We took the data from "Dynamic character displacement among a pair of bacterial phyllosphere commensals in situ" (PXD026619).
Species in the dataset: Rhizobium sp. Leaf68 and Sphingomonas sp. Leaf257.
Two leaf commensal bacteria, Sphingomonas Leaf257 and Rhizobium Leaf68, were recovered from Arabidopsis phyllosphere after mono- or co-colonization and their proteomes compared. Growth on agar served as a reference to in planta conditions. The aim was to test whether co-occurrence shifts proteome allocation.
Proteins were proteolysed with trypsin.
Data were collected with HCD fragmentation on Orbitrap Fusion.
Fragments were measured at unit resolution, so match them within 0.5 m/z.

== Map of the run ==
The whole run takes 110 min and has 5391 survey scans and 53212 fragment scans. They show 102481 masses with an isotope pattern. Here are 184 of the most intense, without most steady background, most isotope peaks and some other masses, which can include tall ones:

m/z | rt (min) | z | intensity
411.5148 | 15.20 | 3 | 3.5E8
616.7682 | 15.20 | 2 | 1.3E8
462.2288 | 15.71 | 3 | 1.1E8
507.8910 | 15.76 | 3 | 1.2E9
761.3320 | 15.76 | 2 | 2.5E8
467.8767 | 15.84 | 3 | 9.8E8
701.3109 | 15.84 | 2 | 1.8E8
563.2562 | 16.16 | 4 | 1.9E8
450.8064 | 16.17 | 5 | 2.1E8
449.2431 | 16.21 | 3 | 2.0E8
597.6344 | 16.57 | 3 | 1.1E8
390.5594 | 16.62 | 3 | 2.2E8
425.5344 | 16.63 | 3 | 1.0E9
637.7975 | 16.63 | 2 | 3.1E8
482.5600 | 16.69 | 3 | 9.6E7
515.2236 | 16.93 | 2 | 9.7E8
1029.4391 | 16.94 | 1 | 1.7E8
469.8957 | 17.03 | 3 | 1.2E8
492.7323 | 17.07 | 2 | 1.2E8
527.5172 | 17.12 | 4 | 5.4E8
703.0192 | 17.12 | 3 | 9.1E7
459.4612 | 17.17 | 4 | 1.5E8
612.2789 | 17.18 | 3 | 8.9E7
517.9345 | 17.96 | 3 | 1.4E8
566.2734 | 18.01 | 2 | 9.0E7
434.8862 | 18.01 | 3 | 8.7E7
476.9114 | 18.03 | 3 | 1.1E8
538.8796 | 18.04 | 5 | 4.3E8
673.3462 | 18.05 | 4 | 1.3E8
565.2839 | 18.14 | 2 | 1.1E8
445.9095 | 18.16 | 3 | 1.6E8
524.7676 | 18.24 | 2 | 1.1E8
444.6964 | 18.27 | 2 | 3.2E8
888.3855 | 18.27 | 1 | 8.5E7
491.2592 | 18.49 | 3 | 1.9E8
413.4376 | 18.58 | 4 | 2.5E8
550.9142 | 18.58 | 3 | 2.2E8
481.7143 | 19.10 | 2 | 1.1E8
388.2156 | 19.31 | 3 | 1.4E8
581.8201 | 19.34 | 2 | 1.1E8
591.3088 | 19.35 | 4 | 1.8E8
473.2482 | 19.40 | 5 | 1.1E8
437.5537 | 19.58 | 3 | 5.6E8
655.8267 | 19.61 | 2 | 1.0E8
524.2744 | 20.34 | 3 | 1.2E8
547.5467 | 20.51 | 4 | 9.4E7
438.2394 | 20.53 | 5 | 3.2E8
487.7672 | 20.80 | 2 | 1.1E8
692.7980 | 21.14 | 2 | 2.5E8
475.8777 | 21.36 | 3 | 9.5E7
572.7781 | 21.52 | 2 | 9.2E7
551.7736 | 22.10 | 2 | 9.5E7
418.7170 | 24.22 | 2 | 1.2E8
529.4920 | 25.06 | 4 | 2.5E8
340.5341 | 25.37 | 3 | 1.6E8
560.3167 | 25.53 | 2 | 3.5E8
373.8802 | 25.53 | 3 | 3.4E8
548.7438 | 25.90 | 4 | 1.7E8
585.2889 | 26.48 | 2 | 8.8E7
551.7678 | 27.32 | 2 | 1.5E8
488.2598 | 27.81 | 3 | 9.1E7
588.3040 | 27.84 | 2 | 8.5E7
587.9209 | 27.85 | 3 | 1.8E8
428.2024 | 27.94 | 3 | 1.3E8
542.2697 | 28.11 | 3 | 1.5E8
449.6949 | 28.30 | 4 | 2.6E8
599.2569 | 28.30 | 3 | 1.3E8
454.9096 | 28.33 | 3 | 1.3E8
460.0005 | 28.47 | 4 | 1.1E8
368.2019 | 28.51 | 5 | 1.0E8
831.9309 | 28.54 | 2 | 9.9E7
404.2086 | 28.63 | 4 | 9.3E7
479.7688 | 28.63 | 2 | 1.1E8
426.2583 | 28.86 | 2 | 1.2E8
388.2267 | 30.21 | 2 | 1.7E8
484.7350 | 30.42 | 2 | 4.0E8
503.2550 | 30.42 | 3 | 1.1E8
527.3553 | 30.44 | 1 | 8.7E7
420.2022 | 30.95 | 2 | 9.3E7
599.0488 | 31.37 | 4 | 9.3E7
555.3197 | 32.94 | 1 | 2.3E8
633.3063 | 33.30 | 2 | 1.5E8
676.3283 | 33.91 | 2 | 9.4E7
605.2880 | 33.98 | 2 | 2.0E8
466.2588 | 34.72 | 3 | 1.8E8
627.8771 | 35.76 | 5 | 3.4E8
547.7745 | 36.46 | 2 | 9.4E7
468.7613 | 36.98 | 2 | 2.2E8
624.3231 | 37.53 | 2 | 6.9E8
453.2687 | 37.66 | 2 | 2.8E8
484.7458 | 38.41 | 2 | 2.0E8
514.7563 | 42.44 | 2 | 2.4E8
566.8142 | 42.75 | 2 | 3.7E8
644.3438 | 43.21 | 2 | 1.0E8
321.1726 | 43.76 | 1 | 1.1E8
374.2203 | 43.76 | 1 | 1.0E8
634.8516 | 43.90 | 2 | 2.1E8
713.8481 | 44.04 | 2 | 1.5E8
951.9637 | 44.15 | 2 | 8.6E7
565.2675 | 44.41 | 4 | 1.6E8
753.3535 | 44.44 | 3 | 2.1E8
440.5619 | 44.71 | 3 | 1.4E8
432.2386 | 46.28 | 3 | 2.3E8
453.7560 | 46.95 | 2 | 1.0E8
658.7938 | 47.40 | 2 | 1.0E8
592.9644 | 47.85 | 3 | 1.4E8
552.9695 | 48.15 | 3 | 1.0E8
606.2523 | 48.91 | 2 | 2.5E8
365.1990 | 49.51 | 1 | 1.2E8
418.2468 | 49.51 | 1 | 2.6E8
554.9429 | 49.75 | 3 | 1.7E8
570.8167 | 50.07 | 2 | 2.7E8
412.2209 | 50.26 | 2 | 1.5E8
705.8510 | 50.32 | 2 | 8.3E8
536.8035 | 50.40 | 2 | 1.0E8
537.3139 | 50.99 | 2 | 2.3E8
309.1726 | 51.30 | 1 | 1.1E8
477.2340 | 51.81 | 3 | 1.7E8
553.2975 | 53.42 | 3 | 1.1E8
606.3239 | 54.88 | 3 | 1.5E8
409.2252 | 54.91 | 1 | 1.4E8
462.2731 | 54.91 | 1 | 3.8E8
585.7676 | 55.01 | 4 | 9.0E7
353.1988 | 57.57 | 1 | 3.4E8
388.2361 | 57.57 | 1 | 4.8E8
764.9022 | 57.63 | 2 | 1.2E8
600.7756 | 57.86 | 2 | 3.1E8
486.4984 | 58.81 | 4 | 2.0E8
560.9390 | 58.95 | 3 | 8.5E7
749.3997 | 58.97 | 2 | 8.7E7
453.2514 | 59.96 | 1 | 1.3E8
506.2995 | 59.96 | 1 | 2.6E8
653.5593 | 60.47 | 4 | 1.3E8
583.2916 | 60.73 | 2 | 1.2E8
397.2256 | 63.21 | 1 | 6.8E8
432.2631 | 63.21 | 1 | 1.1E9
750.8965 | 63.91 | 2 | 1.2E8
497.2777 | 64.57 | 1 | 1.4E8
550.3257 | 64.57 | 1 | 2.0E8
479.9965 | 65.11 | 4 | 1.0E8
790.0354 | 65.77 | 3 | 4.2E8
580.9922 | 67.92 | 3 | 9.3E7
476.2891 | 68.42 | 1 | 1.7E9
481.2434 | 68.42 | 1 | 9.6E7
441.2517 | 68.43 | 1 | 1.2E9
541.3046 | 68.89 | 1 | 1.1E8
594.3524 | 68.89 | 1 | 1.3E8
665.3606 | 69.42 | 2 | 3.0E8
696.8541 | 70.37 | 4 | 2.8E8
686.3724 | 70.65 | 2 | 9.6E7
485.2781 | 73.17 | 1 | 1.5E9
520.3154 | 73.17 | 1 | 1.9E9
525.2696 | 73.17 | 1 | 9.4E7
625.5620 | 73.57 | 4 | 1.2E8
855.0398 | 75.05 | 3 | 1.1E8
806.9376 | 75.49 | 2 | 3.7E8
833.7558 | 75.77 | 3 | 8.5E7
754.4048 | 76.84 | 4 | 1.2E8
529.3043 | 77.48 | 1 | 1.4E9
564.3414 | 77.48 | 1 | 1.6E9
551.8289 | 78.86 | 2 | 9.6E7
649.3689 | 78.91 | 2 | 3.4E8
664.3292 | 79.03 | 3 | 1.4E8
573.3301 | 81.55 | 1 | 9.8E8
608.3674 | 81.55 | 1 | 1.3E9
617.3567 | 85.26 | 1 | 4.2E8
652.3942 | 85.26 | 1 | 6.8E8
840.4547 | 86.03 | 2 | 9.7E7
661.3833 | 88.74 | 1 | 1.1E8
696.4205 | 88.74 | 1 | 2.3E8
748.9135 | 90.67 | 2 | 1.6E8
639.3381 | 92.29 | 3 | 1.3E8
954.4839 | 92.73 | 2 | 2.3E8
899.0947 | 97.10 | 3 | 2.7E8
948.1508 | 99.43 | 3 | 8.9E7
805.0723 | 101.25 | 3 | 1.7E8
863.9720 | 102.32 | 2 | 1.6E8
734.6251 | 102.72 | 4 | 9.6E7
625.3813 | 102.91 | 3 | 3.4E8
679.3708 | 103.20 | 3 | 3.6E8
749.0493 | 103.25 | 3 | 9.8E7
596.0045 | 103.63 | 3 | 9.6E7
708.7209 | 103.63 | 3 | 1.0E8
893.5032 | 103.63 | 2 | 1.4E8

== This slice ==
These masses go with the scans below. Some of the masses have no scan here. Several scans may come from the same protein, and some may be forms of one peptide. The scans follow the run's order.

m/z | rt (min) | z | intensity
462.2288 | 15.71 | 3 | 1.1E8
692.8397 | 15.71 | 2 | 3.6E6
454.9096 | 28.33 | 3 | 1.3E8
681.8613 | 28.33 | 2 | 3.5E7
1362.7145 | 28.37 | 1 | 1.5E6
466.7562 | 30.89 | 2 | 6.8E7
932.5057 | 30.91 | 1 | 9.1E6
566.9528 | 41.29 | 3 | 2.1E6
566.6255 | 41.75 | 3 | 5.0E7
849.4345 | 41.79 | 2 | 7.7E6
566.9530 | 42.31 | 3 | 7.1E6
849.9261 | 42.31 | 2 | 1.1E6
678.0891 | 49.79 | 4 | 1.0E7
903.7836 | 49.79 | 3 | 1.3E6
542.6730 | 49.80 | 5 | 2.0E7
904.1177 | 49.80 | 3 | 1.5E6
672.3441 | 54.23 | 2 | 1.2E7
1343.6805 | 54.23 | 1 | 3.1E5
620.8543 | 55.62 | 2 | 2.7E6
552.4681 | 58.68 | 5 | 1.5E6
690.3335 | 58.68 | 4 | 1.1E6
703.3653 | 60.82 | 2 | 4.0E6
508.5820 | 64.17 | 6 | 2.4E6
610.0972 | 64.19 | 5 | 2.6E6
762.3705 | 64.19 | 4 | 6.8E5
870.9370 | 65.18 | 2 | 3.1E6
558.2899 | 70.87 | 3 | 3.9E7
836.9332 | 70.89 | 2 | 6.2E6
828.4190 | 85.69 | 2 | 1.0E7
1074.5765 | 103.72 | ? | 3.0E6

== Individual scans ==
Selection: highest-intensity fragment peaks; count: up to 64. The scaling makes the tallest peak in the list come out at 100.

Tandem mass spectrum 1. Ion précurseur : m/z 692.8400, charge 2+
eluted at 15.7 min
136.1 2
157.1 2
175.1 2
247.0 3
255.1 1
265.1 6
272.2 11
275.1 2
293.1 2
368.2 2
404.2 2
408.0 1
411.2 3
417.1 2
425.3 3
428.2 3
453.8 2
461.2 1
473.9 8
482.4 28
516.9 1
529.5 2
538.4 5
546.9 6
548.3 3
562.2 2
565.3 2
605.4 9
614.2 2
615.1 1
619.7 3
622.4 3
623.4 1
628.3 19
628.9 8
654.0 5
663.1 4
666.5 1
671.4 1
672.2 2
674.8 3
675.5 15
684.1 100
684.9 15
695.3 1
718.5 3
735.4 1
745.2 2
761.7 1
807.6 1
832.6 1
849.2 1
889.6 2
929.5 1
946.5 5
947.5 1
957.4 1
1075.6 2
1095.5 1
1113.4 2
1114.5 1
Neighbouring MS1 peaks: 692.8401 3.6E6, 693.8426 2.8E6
Candidates, best first:
- EYEGGNLGHRPR: 0.99
Peak labels: a2 at 265.1; y2 at 272.2; b2 at 293.1; y3-NH3 at 411.2; y7(2+) at 425.3; y3 at 428.2; y9(2+) at 482.4; y10(2+) at 546.9; y4-NH3 at 548.3; y5-NH3 at 605.4; y5 at 622.4; y5 13C at 623.4; y11(2+) at 628.3; precursor-H2O(2+) at 684.1; y6-NH3 at 718.5; y8-NH3 at 889.6; y9-NH3 at 946.5; y9-NH3 13C at 947.5; b10 at 1113.4; b10 13C at 1114.5

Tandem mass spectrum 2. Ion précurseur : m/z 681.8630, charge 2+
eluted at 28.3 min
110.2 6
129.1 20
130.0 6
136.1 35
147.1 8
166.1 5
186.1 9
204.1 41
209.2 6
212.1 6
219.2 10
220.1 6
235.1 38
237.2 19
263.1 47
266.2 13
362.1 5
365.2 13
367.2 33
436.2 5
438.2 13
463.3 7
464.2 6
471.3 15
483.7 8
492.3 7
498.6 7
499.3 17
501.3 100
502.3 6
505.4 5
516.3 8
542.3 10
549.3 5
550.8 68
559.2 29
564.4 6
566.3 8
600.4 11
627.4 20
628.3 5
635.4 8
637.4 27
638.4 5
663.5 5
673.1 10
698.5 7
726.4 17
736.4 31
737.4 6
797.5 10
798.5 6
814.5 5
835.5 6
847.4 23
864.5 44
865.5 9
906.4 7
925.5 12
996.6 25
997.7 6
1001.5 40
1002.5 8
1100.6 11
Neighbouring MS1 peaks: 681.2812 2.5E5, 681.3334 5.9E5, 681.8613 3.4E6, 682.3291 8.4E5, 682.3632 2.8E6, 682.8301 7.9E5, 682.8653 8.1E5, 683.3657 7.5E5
Candidates, best first:
- YVVHQVAQAYGK: 0.99
Peak labels: y1-H2O at 129.1; y1 at 147.1; y2-H2O at 186.1; y2 at 204.1; a2 at 235.1; b2 at 263.1; b3 at 362.1; y3 at 367.2; y4 at 438.2; a4 at 471.3; b4 at 499.3; y9(2+) at 501.3; y5-NH3 at 549.3; y10(2+) at 550.8; y5 at 566.3; b5 at 627.4; b5 13C at 628.3; y6 at 637.4; y6 13C at 638.4; precursor-H2O(2+) at 673.1; a6 at 698.5; b6 at 726.4; y7 at 736.4; y7 13C at 737.4; b7 at 797.5; b7 13C at 798.5; y8-NH3 at 847.4; y8 at 864.5; y8 13C at 865.5; b8 at 925.5; b9 at 996.6; b9 13C at 997.7; y9 at 1001.5; y9 13C at 1002.5; y10 at 1100.6

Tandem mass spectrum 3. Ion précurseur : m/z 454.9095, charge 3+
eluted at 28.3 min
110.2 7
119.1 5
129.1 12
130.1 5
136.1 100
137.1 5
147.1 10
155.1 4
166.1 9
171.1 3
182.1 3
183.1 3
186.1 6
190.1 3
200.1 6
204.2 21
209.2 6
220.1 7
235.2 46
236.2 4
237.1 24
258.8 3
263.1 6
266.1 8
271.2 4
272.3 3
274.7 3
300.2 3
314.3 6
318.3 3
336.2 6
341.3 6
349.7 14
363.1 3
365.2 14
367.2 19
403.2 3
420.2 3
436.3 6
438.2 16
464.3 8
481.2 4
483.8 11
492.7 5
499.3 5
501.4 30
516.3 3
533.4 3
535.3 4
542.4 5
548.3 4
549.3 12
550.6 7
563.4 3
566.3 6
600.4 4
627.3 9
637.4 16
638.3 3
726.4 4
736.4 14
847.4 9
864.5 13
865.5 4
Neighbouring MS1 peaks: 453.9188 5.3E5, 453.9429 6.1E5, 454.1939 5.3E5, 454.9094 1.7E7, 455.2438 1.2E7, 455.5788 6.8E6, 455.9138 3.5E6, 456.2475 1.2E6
The same neutral mass as scan 2, in a different charge state and at about the same time. The peaks in common include that scan's y2, y3, y4, y5, y6, y7, y8 and y9(2+).
Candidates, best first:
- YVVHQVAQAYGK: 0.99
Peak labels: imm. H at 110.2; y1-H2O at 129.1; imm. Y at 136.1; y1 at 147.1; y2-H2O at 186.1; y2 at 204.2; a2 at 235.2; b2 at 263.1; y3 at 367.2; y4-H2O at 420.2; y4 at 438.2; b4 at 499.3; y9(2+) at 501.4; y5-H2O at 548.3; y5-NH3 at 549.3; y5 at 566.3; b5 at 627.3; y6 at 637.4; y6 13C at 638.3; b6 at 726.4; y7 at 736.4; y8-NH3 at 847.4; y8 at 864.5; y8 13C at 865.5

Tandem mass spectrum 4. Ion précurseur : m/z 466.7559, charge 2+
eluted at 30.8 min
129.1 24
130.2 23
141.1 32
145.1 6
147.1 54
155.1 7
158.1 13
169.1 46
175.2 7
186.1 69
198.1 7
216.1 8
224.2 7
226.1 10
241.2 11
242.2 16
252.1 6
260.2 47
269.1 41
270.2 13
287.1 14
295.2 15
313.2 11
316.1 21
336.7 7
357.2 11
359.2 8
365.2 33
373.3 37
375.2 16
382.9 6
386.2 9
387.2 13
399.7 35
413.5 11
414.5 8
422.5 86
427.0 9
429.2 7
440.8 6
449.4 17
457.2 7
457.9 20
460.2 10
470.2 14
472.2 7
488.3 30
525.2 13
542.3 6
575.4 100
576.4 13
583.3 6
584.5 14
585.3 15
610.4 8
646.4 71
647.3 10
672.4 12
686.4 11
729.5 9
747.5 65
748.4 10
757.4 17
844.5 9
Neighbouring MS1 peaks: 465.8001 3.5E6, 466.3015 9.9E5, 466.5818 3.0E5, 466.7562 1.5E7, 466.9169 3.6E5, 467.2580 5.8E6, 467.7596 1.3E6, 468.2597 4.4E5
Candidates, best first:
- ANTASDILK: 0.99
Peak labels: y1-H2O at 129.1; y1 at 147.1; a2 at 158.1; b2-NH3 at 169.1; b2 at 186.1; y2-H2O at 242.2; y2 at 260.2; b3-H2O at 269.1; b3 at 287.1; y3 at 373.3; precursor-H2O(2+) at 457.9; y4 at 488.3; b6-H2O at 542.3; y5 at 575.4; y5 13C at 576.4; y6 at 646.4; y6 13C at 647.3; y7 at 747.5; y7 13C at 748.4; y8-NH3 at 844.5

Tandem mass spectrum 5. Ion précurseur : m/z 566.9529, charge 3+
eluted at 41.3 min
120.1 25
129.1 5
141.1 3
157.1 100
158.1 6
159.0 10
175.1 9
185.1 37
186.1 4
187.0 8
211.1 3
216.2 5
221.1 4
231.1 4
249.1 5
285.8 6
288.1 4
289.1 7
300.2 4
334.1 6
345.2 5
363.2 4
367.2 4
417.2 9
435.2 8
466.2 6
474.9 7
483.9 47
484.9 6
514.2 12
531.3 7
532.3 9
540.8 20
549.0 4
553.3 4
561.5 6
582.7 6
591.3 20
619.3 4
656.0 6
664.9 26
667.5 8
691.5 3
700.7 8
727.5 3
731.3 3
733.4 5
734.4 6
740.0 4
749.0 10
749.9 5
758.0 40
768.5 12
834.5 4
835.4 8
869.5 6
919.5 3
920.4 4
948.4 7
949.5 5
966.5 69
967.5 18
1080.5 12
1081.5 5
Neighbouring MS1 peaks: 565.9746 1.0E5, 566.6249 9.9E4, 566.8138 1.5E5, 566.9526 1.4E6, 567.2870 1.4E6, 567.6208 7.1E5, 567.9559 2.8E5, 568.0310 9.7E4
Candidates, best first:
- ALN[+0.9840]AFTNPTTNSYKR: 0.50
- AIN[+0.9840]AFTNPTTNSYKR: 0.50
These differ only by I and L, which have the same mass.
Peak labels under the best match: imm. F at 120.1; a2 or y1-H2O at 157.1; y1 at 175.1; b2 at 185.1; b3 at 300.2; y7(2+) at 435.2; y8(2+) at 483.9; y9-NH3(2+) or y9-H2O(2+) at 532.3; y9(2+) at 540.8; y4 at 553.3; y10(2+) or a6 at 591.3; b6 at 619.3; y11(2+) at 664.9; y5 at 667.5; y12(2+) at 700.7; b7 at 733.4; y13-H2O(2+) at 749.0; y13(2+) at 758.0; y6 at 768.5; y7 at 869.5; y8 at 966.5; y8 13C at 967.5; y9 at 1080.5; y9 13C at 1081.5

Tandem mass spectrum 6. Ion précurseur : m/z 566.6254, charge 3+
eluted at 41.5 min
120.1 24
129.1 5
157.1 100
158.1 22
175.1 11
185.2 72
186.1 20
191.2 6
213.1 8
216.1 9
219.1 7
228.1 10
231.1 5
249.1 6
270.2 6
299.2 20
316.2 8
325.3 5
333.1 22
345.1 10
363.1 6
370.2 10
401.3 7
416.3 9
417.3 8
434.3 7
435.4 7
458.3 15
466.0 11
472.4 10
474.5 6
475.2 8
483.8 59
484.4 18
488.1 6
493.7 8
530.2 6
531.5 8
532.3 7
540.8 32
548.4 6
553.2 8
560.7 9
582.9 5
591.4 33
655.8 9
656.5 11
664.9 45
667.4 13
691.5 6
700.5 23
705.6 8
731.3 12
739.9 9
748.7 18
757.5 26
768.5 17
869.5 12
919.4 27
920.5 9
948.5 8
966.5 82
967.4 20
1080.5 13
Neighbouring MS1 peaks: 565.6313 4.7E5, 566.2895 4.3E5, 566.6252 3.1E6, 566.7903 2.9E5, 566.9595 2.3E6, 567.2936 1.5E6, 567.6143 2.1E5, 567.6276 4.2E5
Candidates, best first:
- ALNAFTNPTTNSYKR: 0.50
- AINAFTNPTTNSYKR: 0.50
These differ only by I and L, which have the same mass.
Peak labels under the best match: imm. F at 120.1; a2 or y1-H2O at 157.1; y1 at 175.1; b2 at 185.2; b3 at 299.2; b4 at 370.2; b9(2+) at 466.0; y8(2+) at 483.8; y9(2+) at 540.8; y4 at 553.2; precursor-H2O(3+) at 560.7; y10(2+) at 591.4; y11-H2O(2+) at 655.8; y11(2+) at 664.9; y5 at 667.4; y12-H2O(2+) at 691.5; y12(2+) at 700.5; y13(2+) at 757.5; y6 at 768.5; y7 at 869.5; y8-H2O at 948.5; y8 at 966.5; y8 13C at 967.4; y9 at 1080.5

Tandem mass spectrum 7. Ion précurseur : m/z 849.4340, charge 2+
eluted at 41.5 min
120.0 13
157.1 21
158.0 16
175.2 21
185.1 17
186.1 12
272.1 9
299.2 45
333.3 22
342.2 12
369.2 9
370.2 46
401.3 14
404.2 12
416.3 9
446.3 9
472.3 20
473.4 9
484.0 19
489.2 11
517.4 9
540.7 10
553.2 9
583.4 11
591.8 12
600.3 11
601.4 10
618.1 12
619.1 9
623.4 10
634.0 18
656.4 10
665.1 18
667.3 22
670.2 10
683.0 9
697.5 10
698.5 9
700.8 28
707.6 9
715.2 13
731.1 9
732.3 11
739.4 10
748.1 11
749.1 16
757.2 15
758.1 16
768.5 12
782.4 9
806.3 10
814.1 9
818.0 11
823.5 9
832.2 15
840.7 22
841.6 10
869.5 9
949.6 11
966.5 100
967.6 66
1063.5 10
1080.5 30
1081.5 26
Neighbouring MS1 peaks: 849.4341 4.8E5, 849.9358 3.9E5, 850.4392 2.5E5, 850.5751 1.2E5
Candidates, best first:
- ALNAFTNPTTNSYKR: 0.50
- AINAFTNPTTNSYKR: 0.50
These differ only by I and L, which have the same mass.
Peak labels under the best match: imm. F at 120.0; a2 or y1-H2O at 157.1; y1 at 175.2; b2 at 185.1; b3 at 299.2; a4 at 342.2; b4 at 370.2; a5 at 489.2; b5 at 517.4; y4 at 553.2; b6-H2O at 600.3; y5 at 667.3; b7 at 732.3; y6 at 768.5; y14(2+) at 814.1; precursor-H2O(2+) at 840.7; y7 at 869.5; y8 at 966.5; y8 13C at 967.6; y9 at 1080.5

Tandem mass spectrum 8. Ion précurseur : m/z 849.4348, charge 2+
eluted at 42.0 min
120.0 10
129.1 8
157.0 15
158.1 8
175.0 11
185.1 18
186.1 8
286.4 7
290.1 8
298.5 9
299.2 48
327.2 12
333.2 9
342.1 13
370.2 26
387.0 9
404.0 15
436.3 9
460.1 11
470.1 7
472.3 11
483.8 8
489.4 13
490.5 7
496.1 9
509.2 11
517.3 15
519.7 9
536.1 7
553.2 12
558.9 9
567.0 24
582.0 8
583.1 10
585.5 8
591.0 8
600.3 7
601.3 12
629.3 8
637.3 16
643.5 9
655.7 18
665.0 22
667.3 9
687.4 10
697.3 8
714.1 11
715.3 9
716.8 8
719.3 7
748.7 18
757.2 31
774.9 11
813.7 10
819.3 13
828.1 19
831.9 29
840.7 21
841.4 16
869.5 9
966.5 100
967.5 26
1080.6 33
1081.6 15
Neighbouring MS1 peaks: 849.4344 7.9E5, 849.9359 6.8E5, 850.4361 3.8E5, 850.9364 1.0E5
Candidates, best first:
- ALNAFTNPTTNSYKR: 0.50
- AINAFTNPTTNSYKR: 0.50
These differ only by I and L, which have the same mass.
Peak labels under the best match: imm. F at 120.0; a2 or y1-H2O at 157.0; y1 at 175.0; b2 at 185.1; b3 at 299.2; b4 at 370.2; y8(2+) at 483.8; b5 at 517.3; y4 at 553.2; b6-H2O at 600.3; b6-NH3 at 601.3; y11(2+) at 665.0; y5 at 667.3; y13(2+) at 757.2; precursor-H2O(2+) at 840.7; y7 at 869.5; y8 at 966.5; y8 13C at 967.5; y9 at 1080.6; y9 13C at 1081.6

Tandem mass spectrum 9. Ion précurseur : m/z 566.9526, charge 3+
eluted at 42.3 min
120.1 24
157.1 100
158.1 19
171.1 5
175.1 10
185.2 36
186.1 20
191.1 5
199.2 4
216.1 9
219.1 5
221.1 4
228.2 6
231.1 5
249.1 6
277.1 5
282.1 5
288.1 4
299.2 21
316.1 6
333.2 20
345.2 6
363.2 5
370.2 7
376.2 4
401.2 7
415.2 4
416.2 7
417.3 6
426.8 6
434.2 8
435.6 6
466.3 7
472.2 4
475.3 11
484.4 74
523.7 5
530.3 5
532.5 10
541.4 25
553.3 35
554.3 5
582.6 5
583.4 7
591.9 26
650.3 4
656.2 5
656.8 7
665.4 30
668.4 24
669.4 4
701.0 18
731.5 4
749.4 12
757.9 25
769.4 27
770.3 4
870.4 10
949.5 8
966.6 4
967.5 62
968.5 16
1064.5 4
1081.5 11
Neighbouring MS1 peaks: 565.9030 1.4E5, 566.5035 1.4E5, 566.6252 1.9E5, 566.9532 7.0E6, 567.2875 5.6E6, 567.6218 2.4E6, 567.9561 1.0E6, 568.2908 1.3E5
Candidates, best first:
- ALNAFTNPTTN[+0.9840]SYKR: 0.50
- AINAFTNPTTN[+0.9840]SYKR: 0.50
These differ only by I and L, which have the same mass.
Peak labels under the best match: imm. F at 120.1; a2 or y1-H2O at 157.1; y1 at 175.1; b2 at 185.2; b3-NH3 at 282.1; b3 at 299.2; b4 at 370.2; b8(2+) at 415.2; y3 at 466.3; y8-H2O(2+) at 475.3; y8(2+) at 484.4; y9-H2O(2+) at 532.5; y9(2+) at 541.4; y4 at 553.3; y4 13C at 554.3; y10(2+) at 591.9; y5-H2O at 650.3; y11(2+) at 665.4; y5 at 668.4; y5 13C at 669.4; y12(2+) at 701.0; y13-NH3(2+) or y13-H2O(2+) at 749.4; y13(2+) at 757.9; y6 at 769.4; y6 13C at 770.3; y7 at 870.4; y8 at 967.5; y8 13C at 968.5; y9-NH3 at 1064.5; y9 at 1081.5

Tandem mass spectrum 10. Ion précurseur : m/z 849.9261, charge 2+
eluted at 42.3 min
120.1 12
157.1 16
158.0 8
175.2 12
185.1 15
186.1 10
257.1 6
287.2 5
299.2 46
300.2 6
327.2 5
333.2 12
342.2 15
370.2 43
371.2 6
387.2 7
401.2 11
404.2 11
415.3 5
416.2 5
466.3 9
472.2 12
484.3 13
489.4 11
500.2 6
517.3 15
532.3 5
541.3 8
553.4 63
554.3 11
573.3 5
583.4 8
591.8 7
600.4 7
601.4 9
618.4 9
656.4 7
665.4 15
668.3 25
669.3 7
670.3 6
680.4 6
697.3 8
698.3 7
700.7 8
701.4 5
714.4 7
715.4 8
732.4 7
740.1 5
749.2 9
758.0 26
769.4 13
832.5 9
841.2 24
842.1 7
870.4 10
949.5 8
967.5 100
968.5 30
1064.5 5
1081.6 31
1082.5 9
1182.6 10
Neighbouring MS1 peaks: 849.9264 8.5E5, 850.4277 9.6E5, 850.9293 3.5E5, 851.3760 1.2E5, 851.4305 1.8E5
Candidates, best first:
- ALNAFTNPTTN[+0.9840]SYKR: 0.50
- AINAFTNPTTN[+0.9840]SYKR: 0.50
These differ only by I and L, which have the same mass.
Peak labels under the best match: imm. F at 120.1; y1-H2O or a2 at 157.1; y1 at 175.2; b2 at 185.1; b3 at 299.2; a4 at 342.2; b4 at 370.2; b4 13C at 371.2; y3 at 466.3; y8(2+) at 484.3; a5 at 489.4; b5-NH3 at 500.2; b5 at 517.3; y9-H2O(2+) at 532.3; y9(2+) at 541.3; y4 at 553.4; y4 13C at 554.3; y10(2+) at 591.8; b6-H2O at 600.4; b6-NH3 at 601.4; b6 at 618.4; y11-H2O(2+) at 656.4; y11(2+) at 665.4; y5 at 668.3; y5 13C at 669.3; b7-H2O at 714.4; b7-NH3 at 715.4; b7 at 732.4; y13(2+) at 758.0; y6 at 769.4; precursor-H2O(2+) at 841.2; y7 at 870.4; y8-H2O at 949.5; y8 at 967.5; y8 13C at 968.5; y9-NH3 at 1064.5; y9 at 1081.6; y9 13C at 1082.5; y10 at 1182.6

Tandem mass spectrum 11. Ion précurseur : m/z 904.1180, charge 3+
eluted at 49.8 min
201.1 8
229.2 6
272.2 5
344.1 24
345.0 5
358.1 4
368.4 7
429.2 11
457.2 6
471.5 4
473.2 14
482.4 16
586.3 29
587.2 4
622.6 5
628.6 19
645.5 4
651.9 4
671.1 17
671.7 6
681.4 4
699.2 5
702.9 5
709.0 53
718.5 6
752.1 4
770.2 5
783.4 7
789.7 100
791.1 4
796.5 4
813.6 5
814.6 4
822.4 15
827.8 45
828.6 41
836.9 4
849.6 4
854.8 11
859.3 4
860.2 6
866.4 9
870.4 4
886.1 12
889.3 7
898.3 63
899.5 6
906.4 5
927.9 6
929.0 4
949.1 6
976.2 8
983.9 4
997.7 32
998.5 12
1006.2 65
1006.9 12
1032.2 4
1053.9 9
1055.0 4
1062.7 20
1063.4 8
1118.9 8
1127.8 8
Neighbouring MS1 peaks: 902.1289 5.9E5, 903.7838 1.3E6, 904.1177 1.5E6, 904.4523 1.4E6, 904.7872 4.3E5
Candidates, best first:
- IDDIELPTNTGREYEGGNLGHRPR via the M+1 peak: 0.99
Peak labels: a2 at 201.1; b2 at 229.2; y2 at 272.2; b3 at 344.1; a4 at 429.2; b4 at 457.2; y9(2+) at 482.4; b5 at 586.3; b5 13C at 587.2; y11(2+) at 628.6; y18(3+) at 671.1; b6-H2O at 681.4; b6 at 699.2; y19(3+) at 709.0; y21(3+) at 789.7; b7 at 796.5; y22(3+) at 827.8; y7 at 849.6; y23(3+) at 866.4; y8 at 906.4; y18(2+) at 1006.2; y19-H2O(2+) or y19-NH3(2+) at 1053.9; y19(2+) at 1062.7

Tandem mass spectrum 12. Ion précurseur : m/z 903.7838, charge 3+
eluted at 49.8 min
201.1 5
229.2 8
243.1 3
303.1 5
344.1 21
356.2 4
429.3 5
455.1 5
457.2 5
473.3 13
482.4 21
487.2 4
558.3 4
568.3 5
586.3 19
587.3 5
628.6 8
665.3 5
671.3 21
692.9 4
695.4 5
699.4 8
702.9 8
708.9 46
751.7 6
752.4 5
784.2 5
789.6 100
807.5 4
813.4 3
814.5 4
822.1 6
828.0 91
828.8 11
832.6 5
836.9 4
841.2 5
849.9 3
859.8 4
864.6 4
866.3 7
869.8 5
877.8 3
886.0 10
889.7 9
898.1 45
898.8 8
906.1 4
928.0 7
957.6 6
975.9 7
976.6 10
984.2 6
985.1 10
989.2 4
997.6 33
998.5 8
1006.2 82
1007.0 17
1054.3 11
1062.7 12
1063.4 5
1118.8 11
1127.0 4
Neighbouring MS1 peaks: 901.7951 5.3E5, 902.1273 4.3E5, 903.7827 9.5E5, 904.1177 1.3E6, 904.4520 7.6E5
Candidates, best first:
- IDDIELPTNTGREYEGGNLGHRPR: 0.90
Peak labels: a2 at 201.1; b2 at 229.2; b3 at 344.1; b4 at 457.2; y9(2+) at 482.4; b5-H2O at 568.3; b5 at 586.3; b5 13C at 587.3; y11(2+) at 628.6; y18(3+) or a6 at 671.3; y12(2+) at 692.9; b6 at 699.4; y19(3+) at 708.9; y21(3+) at 789.6; y22(3+) at 828.0; y15(2+) at 849.9; precursor-H2O(3+) at 898.1; y17(2+) at 957.6; y18(2+) at 1006.2; y19(2+) at 1062.7

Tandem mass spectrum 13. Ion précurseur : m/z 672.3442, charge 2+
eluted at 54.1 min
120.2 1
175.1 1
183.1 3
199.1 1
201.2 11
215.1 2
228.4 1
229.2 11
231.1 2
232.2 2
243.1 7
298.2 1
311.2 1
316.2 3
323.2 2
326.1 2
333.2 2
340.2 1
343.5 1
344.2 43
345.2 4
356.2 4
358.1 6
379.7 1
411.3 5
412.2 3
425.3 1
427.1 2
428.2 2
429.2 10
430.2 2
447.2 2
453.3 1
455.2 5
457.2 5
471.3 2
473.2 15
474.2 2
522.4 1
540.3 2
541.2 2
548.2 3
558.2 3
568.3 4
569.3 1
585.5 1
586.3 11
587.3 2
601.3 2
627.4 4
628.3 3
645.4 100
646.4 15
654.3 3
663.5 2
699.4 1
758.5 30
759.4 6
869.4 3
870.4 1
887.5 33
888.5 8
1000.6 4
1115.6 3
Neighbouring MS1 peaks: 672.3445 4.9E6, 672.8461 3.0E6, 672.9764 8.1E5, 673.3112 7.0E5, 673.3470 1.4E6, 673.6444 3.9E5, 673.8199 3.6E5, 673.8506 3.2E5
Compared with scan 12, this peptide measures about 1365.66 Da lighter. The peaks in common include that scan's b2, b3, b4, b5 and b6.
Candidates, best first:
- IDDIELPTNTGR: 0.99
Peak labels: a2 at 201.2; b2 at 229.2; b3 at 344.2; y4-H2O or a4 at 429.2; b4 at 457.2; y5 at 548.2; b5-H2O at 568.3; b5-H2O 13C at 569.3; b5 at 586.3; b5 13C at 587.3; y6-H2O at 627.4; y6 at 645.4; y6 13C at 646.4; b6 at 699.4; y7 at 758.5; y7 13C at 759.4; y8 at 887.5; y8 13C at 888.5; y9 at 1000.6; y10 at 1115.6

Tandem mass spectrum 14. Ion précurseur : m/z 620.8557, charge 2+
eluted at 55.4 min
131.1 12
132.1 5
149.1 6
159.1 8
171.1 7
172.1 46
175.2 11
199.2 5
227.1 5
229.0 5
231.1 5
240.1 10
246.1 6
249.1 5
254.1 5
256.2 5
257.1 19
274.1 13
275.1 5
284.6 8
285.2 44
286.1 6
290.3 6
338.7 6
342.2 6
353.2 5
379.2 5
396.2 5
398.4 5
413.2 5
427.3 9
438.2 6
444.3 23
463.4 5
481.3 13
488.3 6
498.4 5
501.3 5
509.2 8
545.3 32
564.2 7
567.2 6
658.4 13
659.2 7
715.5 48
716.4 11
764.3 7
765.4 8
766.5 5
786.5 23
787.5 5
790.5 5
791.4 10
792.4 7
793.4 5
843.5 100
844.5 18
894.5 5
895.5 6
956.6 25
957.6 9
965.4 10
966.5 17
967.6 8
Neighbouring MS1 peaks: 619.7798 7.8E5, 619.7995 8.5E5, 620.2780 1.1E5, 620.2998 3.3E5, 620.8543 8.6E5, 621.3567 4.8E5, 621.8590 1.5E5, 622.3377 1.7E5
Candidates, best first:
- GNILGAGITPTAR: 0.99
Peak labels: b2 at 172.1; y1 at 175.2; y2 at 246.1; a3 at 257.1; b3 at 285.2; b4 at 398.4; a5 at 427.3; b5-NH3 at 438.2; y4 at 444.3; a6 at 498.4; b6-NH3 at 509.2; y5 at 545.3; y6 at 658.4; y7 at 715.5; y7 13C at 716.4; y8 at 786.5; y8 13C at 787.5; y9 at 843.5; y9 13C at 844.5; b10 at 894.5; y10 at 956.6; y10 13C at 957.6

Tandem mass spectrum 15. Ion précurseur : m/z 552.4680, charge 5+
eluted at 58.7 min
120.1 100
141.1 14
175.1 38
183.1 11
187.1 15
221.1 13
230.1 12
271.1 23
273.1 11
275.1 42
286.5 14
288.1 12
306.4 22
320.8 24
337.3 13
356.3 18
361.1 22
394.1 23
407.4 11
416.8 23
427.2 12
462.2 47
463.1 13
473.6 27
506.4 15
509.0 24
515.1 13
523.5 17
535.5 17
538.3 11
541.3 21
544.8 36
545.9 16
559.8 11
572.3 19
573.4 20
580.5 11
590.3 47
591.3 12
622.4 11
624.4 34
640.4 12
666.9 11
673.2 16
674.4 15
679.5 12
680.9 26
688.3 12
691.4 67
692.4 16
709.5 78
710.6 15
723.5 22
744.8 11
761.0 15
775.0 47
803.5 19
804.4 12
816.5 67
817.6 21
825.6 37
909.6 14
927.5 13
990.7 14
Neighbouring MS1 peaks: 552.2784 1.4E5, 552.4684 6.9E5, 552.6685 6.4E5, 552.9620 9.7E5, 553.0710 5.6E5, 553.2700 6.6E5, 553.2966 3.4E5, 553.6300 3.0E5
Candidates, best first:
- HHHEVAAAQHELGMTFGTLTQTADR: 0.99
Peak labels: imm. F at 120.1; y1 at 175.1; b4(2+) at 271.1; y2-NH3 at 273.1; b2 at 275.1; b5(2+) at 320.8; b6(2+) at 356.3; y3 at 361.1; b3-H2O at 394.1; b8(2+) at 427.2; y4 at 462.2; y4 13C at 463.1; b4 at 541.3; b10(2+) at 559.8; y5-H2O at 572.3; y5 at 590.3; y5 13C at 591.3; b11(2+) at 624.4; b5 at 640.4; b12(2+) at 680.9; y6 at 691.4; y6 13C at 692.4; b13(2+) at 709.5; b14(2+) at 775.0; y7 at 804.4; b15-H2O(2+) at 816.5; b15(2+) at 825.6; b17(2+) at 927.5

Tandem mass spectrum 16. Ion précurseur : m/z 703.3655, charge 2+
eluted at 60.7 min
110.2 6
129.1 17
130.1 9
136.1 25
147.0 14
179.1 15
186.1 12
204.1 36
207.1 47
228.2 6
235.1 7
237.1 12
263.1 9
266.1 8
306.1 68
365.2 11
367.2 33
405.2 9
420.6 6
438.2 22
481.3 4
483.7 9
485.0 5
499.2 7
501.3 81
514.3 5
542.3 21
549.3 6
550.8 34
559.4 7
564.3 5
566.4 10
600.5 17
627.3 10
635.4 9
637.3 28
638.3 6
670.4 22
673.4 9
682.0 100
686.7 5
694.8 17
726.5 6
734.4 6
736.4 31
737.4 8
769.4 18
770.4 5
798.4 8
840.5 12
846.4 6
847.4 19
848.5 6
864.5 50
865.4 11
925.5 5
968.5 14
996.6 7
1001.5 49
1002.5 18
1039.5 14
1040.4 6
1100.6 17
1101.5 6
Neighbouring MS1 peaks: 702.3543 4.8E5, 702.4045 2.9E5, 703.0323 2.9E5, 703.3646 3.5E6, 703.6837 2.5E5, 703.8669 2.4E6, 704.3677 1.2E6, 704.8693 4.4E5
Relative to scan 2, this peptide measures about 43.00 Da heavier. Shared peaks include that scan's y5, y6, y7, y8, y9, y9(2+), y10 and y10(2+). Shifted by that mass: scan 2's b2 to 306.1, b3 to 405.2, b4 to 542.3, b5 to 670.4, b6 to 769.4.
Candidates, best first:
- [+43.0058]-YVVHQVAQAYGK: 0.90
Peak labels: y1-H2O at 129.1; imm. Y at 136.1; y1 at 147.0; a1 at 179.1; y2-H2O at 186.1; y2 at 204.1; b1 at 207.1; b2 at 306.1; y3 at 367.2; b3 at 405.2; y4 at 438.2; y9(2+) at 501.3; a4 at 514.3; b4 at 542.3; y5-NH3 at 549.3; y10(2+) at 550.8; y5 at 566.4; y11(2+) at 600.5; y6 at 637.3; y6 13C at 638.3; b5 at 670.4; y7 at 736.4; y7 13C at 737.4; b6 at 769.4; b6 13C at 770.4; b7 at 840.5; y8-H2O at 846.4; y8-NH3 at 847.4; y8-NH3 13C at 848.5; y8 at 864.5; y8 13C at 865.4; b8 at 968.5; y9 at 1001.5; y9 13C at 1002.5; b9 at 1039.5; b9 13C at 1040.4; y10 at 1100.6; y10 13C at 1101.5

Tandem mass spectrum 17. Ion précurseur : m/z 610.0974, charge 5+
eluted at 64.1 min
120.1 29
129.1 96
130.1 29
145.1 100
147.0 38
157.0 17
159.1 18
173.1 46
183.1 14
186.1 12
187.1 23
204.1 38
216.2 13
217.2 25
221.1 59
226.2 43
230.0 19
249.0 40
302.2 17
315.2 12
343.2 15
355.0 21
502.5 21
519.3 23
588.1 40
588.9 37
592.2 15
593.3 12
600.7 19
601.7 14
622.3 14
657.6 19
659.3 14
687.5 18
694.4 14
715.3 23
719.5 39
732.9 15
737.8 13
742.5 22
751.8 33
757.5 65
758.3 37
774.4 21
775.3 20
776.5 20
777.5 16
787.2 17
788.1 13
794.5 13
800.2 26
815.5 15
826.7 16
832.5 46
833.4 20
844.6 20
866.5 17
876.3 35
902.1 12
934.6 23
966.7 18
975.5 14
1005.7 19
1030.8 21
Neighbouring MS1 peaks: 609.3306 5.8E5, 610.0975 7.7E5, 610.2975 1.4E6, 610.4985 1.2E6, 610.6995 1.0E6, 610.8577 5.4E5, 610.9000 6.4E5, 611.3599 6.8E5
Candidates, best first:
- TATFMPKPIKEDNGSGMHTHFSIWEGK: 0.99
Peak labels: imm. F at 120.1; y1-H2O at 129.1; a2 at 145.1; y1 at 147.0; imm. W at 159.1; b2 at 173.1; y2-H2O at 186.1; y2-NH3 at 187.1; y2 at 204.1; y3-H2O at 315.2; y4 at 519.3; y12(2+) at 715.3; y6 at 719.5; y20(3+) or b14-NH3(2+) at 757.5; y14(2+) at 787.2; y22(3+) at 832.5; y15(2+) at 844.6; y7 at 866.5; y23(3+) at 876.3; y16(2+) at 902.1; y17(2+) at 966.7; y18(2+) at 1030.8

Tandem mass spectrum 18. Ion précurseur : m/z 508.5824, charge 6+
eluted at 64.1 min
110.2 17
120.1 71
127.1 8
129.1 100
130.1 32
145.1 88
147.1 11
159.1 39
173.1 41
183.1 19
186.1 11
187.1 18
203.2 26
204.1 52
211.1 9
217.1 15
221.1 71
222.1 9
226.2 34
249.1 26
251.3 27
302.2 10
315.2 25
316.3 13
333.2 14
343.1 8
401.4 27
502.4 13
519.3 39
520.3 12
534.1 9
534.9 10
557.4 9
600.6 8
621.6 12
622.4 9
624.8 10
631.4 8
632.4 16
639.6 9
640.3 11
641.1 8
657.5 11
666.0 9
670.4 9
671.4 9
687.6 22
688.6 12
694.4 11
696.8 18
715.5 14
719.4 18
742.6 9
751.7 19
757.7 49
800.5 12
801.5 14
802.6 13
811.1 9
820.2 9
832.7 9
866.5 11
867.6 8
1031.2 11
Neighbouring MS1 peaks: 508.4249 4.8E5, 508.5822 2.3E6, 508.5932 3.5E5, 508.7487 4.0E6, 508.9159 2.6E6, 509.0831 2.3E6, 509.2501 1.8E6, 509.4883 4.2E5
The same neutral mass as scan 17, at another charge and at about the same time. Recurring here: that scan's b2, y1, y2, y4, y6, y7, y12(2+) and y22(3+).
Candidates, best first:
- TATFMPKPIKEDNGSGMHTHFSIWEGK: 0.99
Peak labels: imm. H at 110.2; imm. F at 120.1; y1-H2O at 129.1; a2 at 145.1; y1 at 147.1; imm. W at 159.1; b2 at 173.1; y2-H2O at 186.1; y2-NH3 at 187.1; y2 at 204.1; y3-H2O at 315.2; y3 at 333.2; y4 at 519.3; y4 13C at 520.3; y10(2+) at 621.6; y5 at 632.4; y12(2+) at 715.5; y6 at 719.4; y20(3+) at 757.7; y22(3+) at 832.7; y7 at 866.5

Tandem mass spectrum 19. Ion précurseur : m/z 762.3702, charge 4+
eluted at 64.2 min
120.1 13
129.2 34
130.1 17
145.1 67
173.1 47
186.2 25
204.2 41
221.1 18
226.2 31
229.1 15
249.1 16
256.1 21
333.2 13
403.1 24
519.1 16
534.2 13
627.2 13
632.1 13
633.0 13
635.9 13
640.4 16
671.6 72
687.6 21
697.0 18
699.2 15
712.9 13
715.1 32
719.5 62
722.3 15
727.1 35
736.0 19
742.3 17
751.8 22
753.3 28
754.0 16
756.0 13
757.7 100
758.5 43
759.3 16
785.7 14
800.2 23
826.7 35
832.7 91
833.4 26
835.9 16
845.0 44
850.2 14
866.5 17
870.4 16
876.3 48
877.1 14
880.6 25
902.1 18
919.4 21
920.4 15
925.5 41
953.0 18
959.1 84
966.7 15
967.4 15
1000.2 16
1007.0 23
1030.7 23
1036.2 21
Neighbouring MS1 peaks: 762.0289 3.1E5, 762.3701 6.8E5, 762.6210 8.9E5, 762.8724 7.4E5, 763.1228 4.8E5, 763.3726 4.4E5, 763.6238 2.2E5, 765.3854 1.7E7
Same neutral mass as scan 18, in a different charge state and at about the same time. The peaks in common include scan 18's b2, y2, y3, y4, y6, y7 and y22(3+).
Candidates, best first:
- TATFMPKPIKEDNGSGMHTHFSIWEGK: 0.99
Peak labels: imm. F at 120.1; y1-H2O at 129.2; a2 at 145.1; b2 at 173.1; y2-H2O at 186.2; y2 at 204.2; y3 at 333.2; y4 at 519.1; y6 at 719.5; y22(3+) at 832.7; y7 at 866.5; y23(3+) at 876.3; y16(2+) at 902.1; y24(3+) at 925.5; y25(3+) at 959.1; y17(2+) at 966.7; y18(2+) at 1030.7

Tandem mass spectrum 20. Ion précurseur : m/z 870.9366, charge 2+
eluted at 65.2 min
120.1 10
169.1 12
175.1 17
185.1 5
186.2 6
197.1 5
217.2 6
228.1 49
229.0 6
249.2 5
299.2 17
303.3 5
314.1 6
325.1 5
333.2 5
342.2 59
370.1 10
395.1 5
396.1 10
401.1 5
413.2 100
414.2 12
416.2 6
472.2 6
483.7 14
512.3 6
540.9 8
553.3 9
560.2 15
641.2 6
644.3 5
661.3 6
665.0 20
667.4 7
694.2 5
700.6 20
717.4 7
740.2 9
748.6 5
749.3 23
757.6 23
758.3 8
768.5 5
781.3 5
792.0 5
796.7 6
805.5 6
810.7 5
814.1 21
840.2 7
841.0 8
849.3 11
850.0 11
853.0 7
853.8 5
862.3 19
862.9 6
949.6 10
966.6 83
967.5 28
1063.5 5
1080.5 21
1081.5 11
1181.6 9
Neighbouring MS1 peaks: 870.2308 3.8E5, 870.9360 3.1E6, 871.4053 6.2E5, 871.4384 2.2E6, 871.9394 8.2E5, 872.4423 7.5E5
Candidates, best first:
- [+43.0058]-ALNAFTNPTTNSYKR: 0.45
- [+43.0058]-AINAFTNPTTNSYKR: 0.45
These differ only by I and L, which have the same mass.
Peak labels under the best match: imm. F at 120.1; y1 at 175.1; b2 at 228.1; y2 at 303.3; b3-NH3 at 325.1; b3 at 342.2; b4-H2O at 395.1; b4-NH3 at 396.1; b4 at 413.2; b4 13C at 414.2; y8(2+) at 483.7; y9(2+) at 540.9; y4 at 553.3; b5 at 560.2; b6-NH3 at 644.3; b6 at 661.3; y11(2+) at 665.0; y5 at 667.4; y12(2+) at 700.6; y13(2+) at 757.6; b7-NH3 at 758.3; y6 at 768.5; y14(2+) at 814.1; precursor-H2O(2+) at 862.3; y8-NH3 at 949.6; y8 at 966.6; y8 13C at 967.5; y9-NH3 at 1063.5; y9 at 1080.5; y9 13C at 1081.5; y10 at 1181.6

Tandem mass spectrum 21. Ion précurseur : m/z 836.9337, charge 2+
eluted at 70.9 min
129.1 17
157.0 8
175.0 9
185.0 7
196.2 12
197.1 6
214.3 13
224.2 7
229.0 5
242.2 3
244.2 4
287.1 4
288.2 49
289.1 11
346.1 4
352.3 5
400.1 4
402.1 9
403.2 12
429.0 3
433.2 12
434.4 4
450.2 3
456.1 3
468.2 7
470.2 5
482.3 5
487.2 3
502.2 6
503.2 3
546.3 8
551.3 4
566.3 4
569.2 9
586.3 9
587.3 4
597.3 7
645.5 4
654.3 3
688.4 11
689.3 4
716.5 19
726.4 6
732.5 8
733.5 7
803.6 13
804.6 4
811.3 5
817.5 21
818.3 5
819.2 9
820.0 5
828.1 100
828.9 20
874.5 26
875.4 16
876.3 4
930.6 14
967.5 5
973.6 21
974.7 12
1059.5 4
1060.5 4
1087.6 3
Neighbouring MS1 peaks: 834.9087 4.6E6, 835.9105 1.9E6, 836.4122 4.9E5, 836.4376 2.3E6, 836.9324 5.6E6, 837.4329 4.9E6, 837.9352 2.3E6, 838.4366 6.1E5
Candidates, best first:
- QIKDEEIEWVDLR: 0.99
Peak labels: y1-H2O at 157.0; y1 at 175.0; a2 at 214.3; b2-H2O at 224.2; b2 at 242.2; y2 at 288.2; b3-H2O at 352.3; y3 at 403.2; b4-NH3 at 468.2; y4 at 502.2; b5-NH3 at 597.3; y5 at 688.4; y5 13C at 689.3; y11(2+) at 716.5; b6-NH3 at 726.4; y6 at 817.5; y6 13C at 818.3; precursor-H2O(2+) at 828.1; y7 at 930.6; b8-H2O at 967.5; y8 at 1059.5

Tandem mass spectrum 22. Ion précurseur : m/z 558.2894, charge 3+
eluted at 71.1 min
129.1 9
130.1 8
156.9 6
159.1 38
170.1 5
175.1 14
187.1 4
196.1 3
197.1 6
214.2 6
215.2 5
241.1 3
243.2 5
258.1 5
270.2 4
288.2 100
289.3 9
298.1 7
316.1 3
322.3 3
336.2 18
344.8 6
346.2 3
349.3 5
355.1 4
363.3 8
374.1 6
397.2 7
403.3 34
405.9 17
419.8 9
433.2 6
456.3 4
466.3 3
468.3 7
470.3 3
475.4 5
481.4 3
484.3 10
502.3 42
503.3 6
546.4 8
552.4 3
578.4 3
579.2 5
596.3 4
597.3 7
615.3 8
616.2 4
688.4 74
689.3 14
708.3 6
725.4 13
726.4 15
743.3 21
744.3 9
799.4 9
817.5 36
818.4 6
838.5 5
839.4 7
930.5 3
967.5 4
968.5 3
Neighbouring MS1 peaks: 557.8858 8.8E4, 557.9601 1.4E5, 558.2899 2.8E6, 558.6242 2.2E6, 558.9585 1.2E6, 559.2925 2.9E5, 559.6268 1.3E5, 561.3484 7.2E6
Same neutral mass as scan 21, at another charge and at about the same time. Recurring here: that scan's y1, y2, y3, y4, y5, y6 and y7.
Candidates, best first:
- QIKDEEIEWVDLR: 0.99
Peak labels: imm. W at 159.1; y1 at 175.1; a2 at 214.2; y2 at 288.2; b6-H2O(2+) at 363.3; y3 at 403.3; b7-H2O(2+) at 419.8; b4-NH3 at 468.3; y4-H2O or b8-H2O(2+) at 484.3; y4 at 502.3; y4 13C at 503.3; b5-H2O at 596.3; y5 at 688.4; y5 13C at 689.3; b6-H2O at 725.4; b6-NH3 at 726.4; b6 at 743.3; b6 13C at 744.3; y6-H2O at 799.4; y6 at 817.5; y6 13C at 818.4; b7-H2O at 838.5; b7-NH3 at 839.4; y7 at 930.5; b8-H2O at 967.5

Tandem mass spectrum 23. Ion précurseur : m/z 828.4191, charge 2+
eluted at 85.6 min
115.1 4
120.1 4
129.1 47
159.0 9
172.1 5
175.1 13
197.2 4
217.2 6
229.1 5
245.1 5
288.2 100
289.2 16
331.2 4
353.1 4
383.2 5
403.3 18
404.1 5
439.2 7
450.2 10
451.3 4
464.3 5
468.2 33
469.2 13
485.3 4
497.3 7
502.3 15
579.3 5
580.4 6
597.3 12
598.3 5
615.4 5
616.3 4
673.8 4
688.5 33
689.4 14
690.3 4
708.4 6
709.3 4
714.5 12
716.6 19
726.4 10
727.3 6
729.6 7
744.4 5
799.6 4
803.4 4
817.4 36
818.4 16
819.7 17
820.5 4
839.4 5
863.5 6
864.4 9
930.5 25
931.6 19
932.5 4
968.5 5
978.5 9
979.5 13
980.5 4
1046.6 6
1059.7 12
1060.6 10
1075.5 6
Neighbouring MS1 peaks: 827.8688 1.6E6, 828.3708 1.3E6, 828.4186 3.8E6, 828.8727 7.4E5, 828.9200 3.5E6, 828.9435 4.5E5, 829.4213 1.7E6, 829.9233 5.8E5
Relative to scan 22, this peptide measures about 17.02 Da lighter. Shared peaks include scan 22's y1, y2, y3, y4, y5, y6 and y7. Shifted by that mass: that scan's b6 to 726.4.
Candidates, best first:
- [-17.0265]-QIKDEEIEWVDLR: 0.99
Peak labels: imm. W at 159.0; y1 at 175.1; a2 at 197.2; y2 at 288.2; b3 at 353.1; y3 at 403.3; y3 13C at 404.1; b4-H2O at 450.2; b4 at 468.2; b4 13C at 469.2; y4-NH3 at 485.3; y4 at 502.3; b5-H2O at 579.3; b5-NH3 at 580.4; b5 at 597.3; b5 13C at 598.3; y5 at 688.5; y5 13C at 689.4; b6-H2O at 708.4; y11(2+) at 716.6; b6 at 726.4; b6 13C at 727.3; y6 at 817.4; y6 13C at 818.4; precursor-H2O(2+) at 819.7; b7 at 839.4; y7 at 930.5; y7 13C at 931.6; b8 at 968.5; y8 at 1059.7; y8 13C at 1060.6

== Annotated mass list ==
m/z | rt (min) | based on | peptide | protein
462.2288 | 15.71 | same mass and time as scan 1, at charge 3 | EYEGGNLGHRPR | glnA
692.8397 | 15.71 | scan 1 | EYEGGNLGHRPR | glnA
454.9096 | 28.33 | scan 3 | YVVHQVAQAYGK | glnA
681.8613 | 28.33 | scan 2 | YVVHQVAQAYGK | glnA
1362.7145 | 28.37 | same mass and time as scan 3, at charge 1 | YVVHQVAQAYGK | glnA
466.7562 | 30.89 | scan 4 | ANTASDILK | glnA
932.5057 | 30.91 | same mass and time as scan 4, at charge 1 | ANTASDILK | glnA
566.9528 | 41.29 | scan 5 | ALN[+0.9840]AFTNPTTNSYKR (I or L uncertain) | glnA
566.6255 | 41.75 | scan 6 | ALNAFTNPTTNSYKR (I or L uncertain) | glnA
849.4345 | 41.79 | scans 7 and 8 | ALNAFTNPTTNSYKR (I or L uncertain) | glnA
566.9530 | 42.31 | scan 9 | ALNAFTNPTTN[+0.9840]SYKR (I or L uncertain) | glnA
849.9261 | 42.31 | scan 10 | ALNAFTNPTTN[+0.9840]SYKR (I or L uncertain) | glnA
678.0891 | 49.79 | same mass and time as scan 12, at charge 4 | IDDIELPTNTGREYEGGNLGHRPR | glnA
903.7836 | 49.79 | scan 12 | IDDIELPTNTGREYEGGNLGHRPR | glnA
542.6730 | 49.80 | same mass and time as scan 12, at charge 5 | IDDIELPTNTGREYEGGNLGHRPR | glnA
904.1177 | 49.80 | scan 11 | IDDIELPTNTGREYEGGNLGHRPR via the M+1 peak | glnA
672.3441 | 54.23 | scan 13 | IDDIELPTNTGR | glnA
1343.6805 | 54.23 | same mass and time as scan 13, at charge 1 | IDDIELPTNTGR | glnA
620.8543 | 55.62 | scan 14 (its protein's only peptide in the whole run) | GNILGAGITPTAR | Right-handed parallel beta-helix repeat-containing protein (A0ABU5LUG9) (rests on one peptide)
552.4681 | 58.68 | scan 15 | HHHEVAAAQHELGMTFGTLTQTADR | glnA
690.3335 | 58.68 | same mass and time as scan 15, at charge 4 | HHHEVAAAQHELGMTFGTLTQTADR | glnA
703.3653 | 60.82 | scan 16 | [+43.0058]-YVVHQVAQAYGK | glnA
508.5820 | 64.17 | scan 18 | TATFMPKPIKEDNGSGMHTHFSIWEGK | glnA
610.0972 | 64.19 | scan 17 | TATFMPKPIKEDNGSGMHTHFSIWEGK | glnA
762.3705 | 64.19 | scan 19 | TATFMPKPIKEDNGSGMHTHFSIWEGK | glnA
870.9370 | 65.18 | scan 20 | [+43.0058]-ALNAFTNPTTNSYKR (I or L uncertain) | glnA
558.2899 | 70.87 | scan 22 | QIKDEEIEWVDLR | glnA
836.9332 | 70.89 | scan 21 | QIKDEEIEWVDLR | glnA
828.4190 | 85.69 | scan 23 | [-17.0265]-QIKDEEIEWVDLR | glnA
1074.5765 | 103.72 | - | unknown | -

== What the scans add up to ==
- Scans 1, 2, 3, 4, 5, 6, 7, 8, 9, 10, 11, 12, 13, 15, 16, 17, 18, 19, 20, 21, 22 and 23: 9 peptides of Glutamine synthetase (glnA, A0A147HXR5, Sphingomonas sanguinis). These scans cover residues 2-23, 154-177, 212-236, 242-280 and 309-323 of its 470 residues.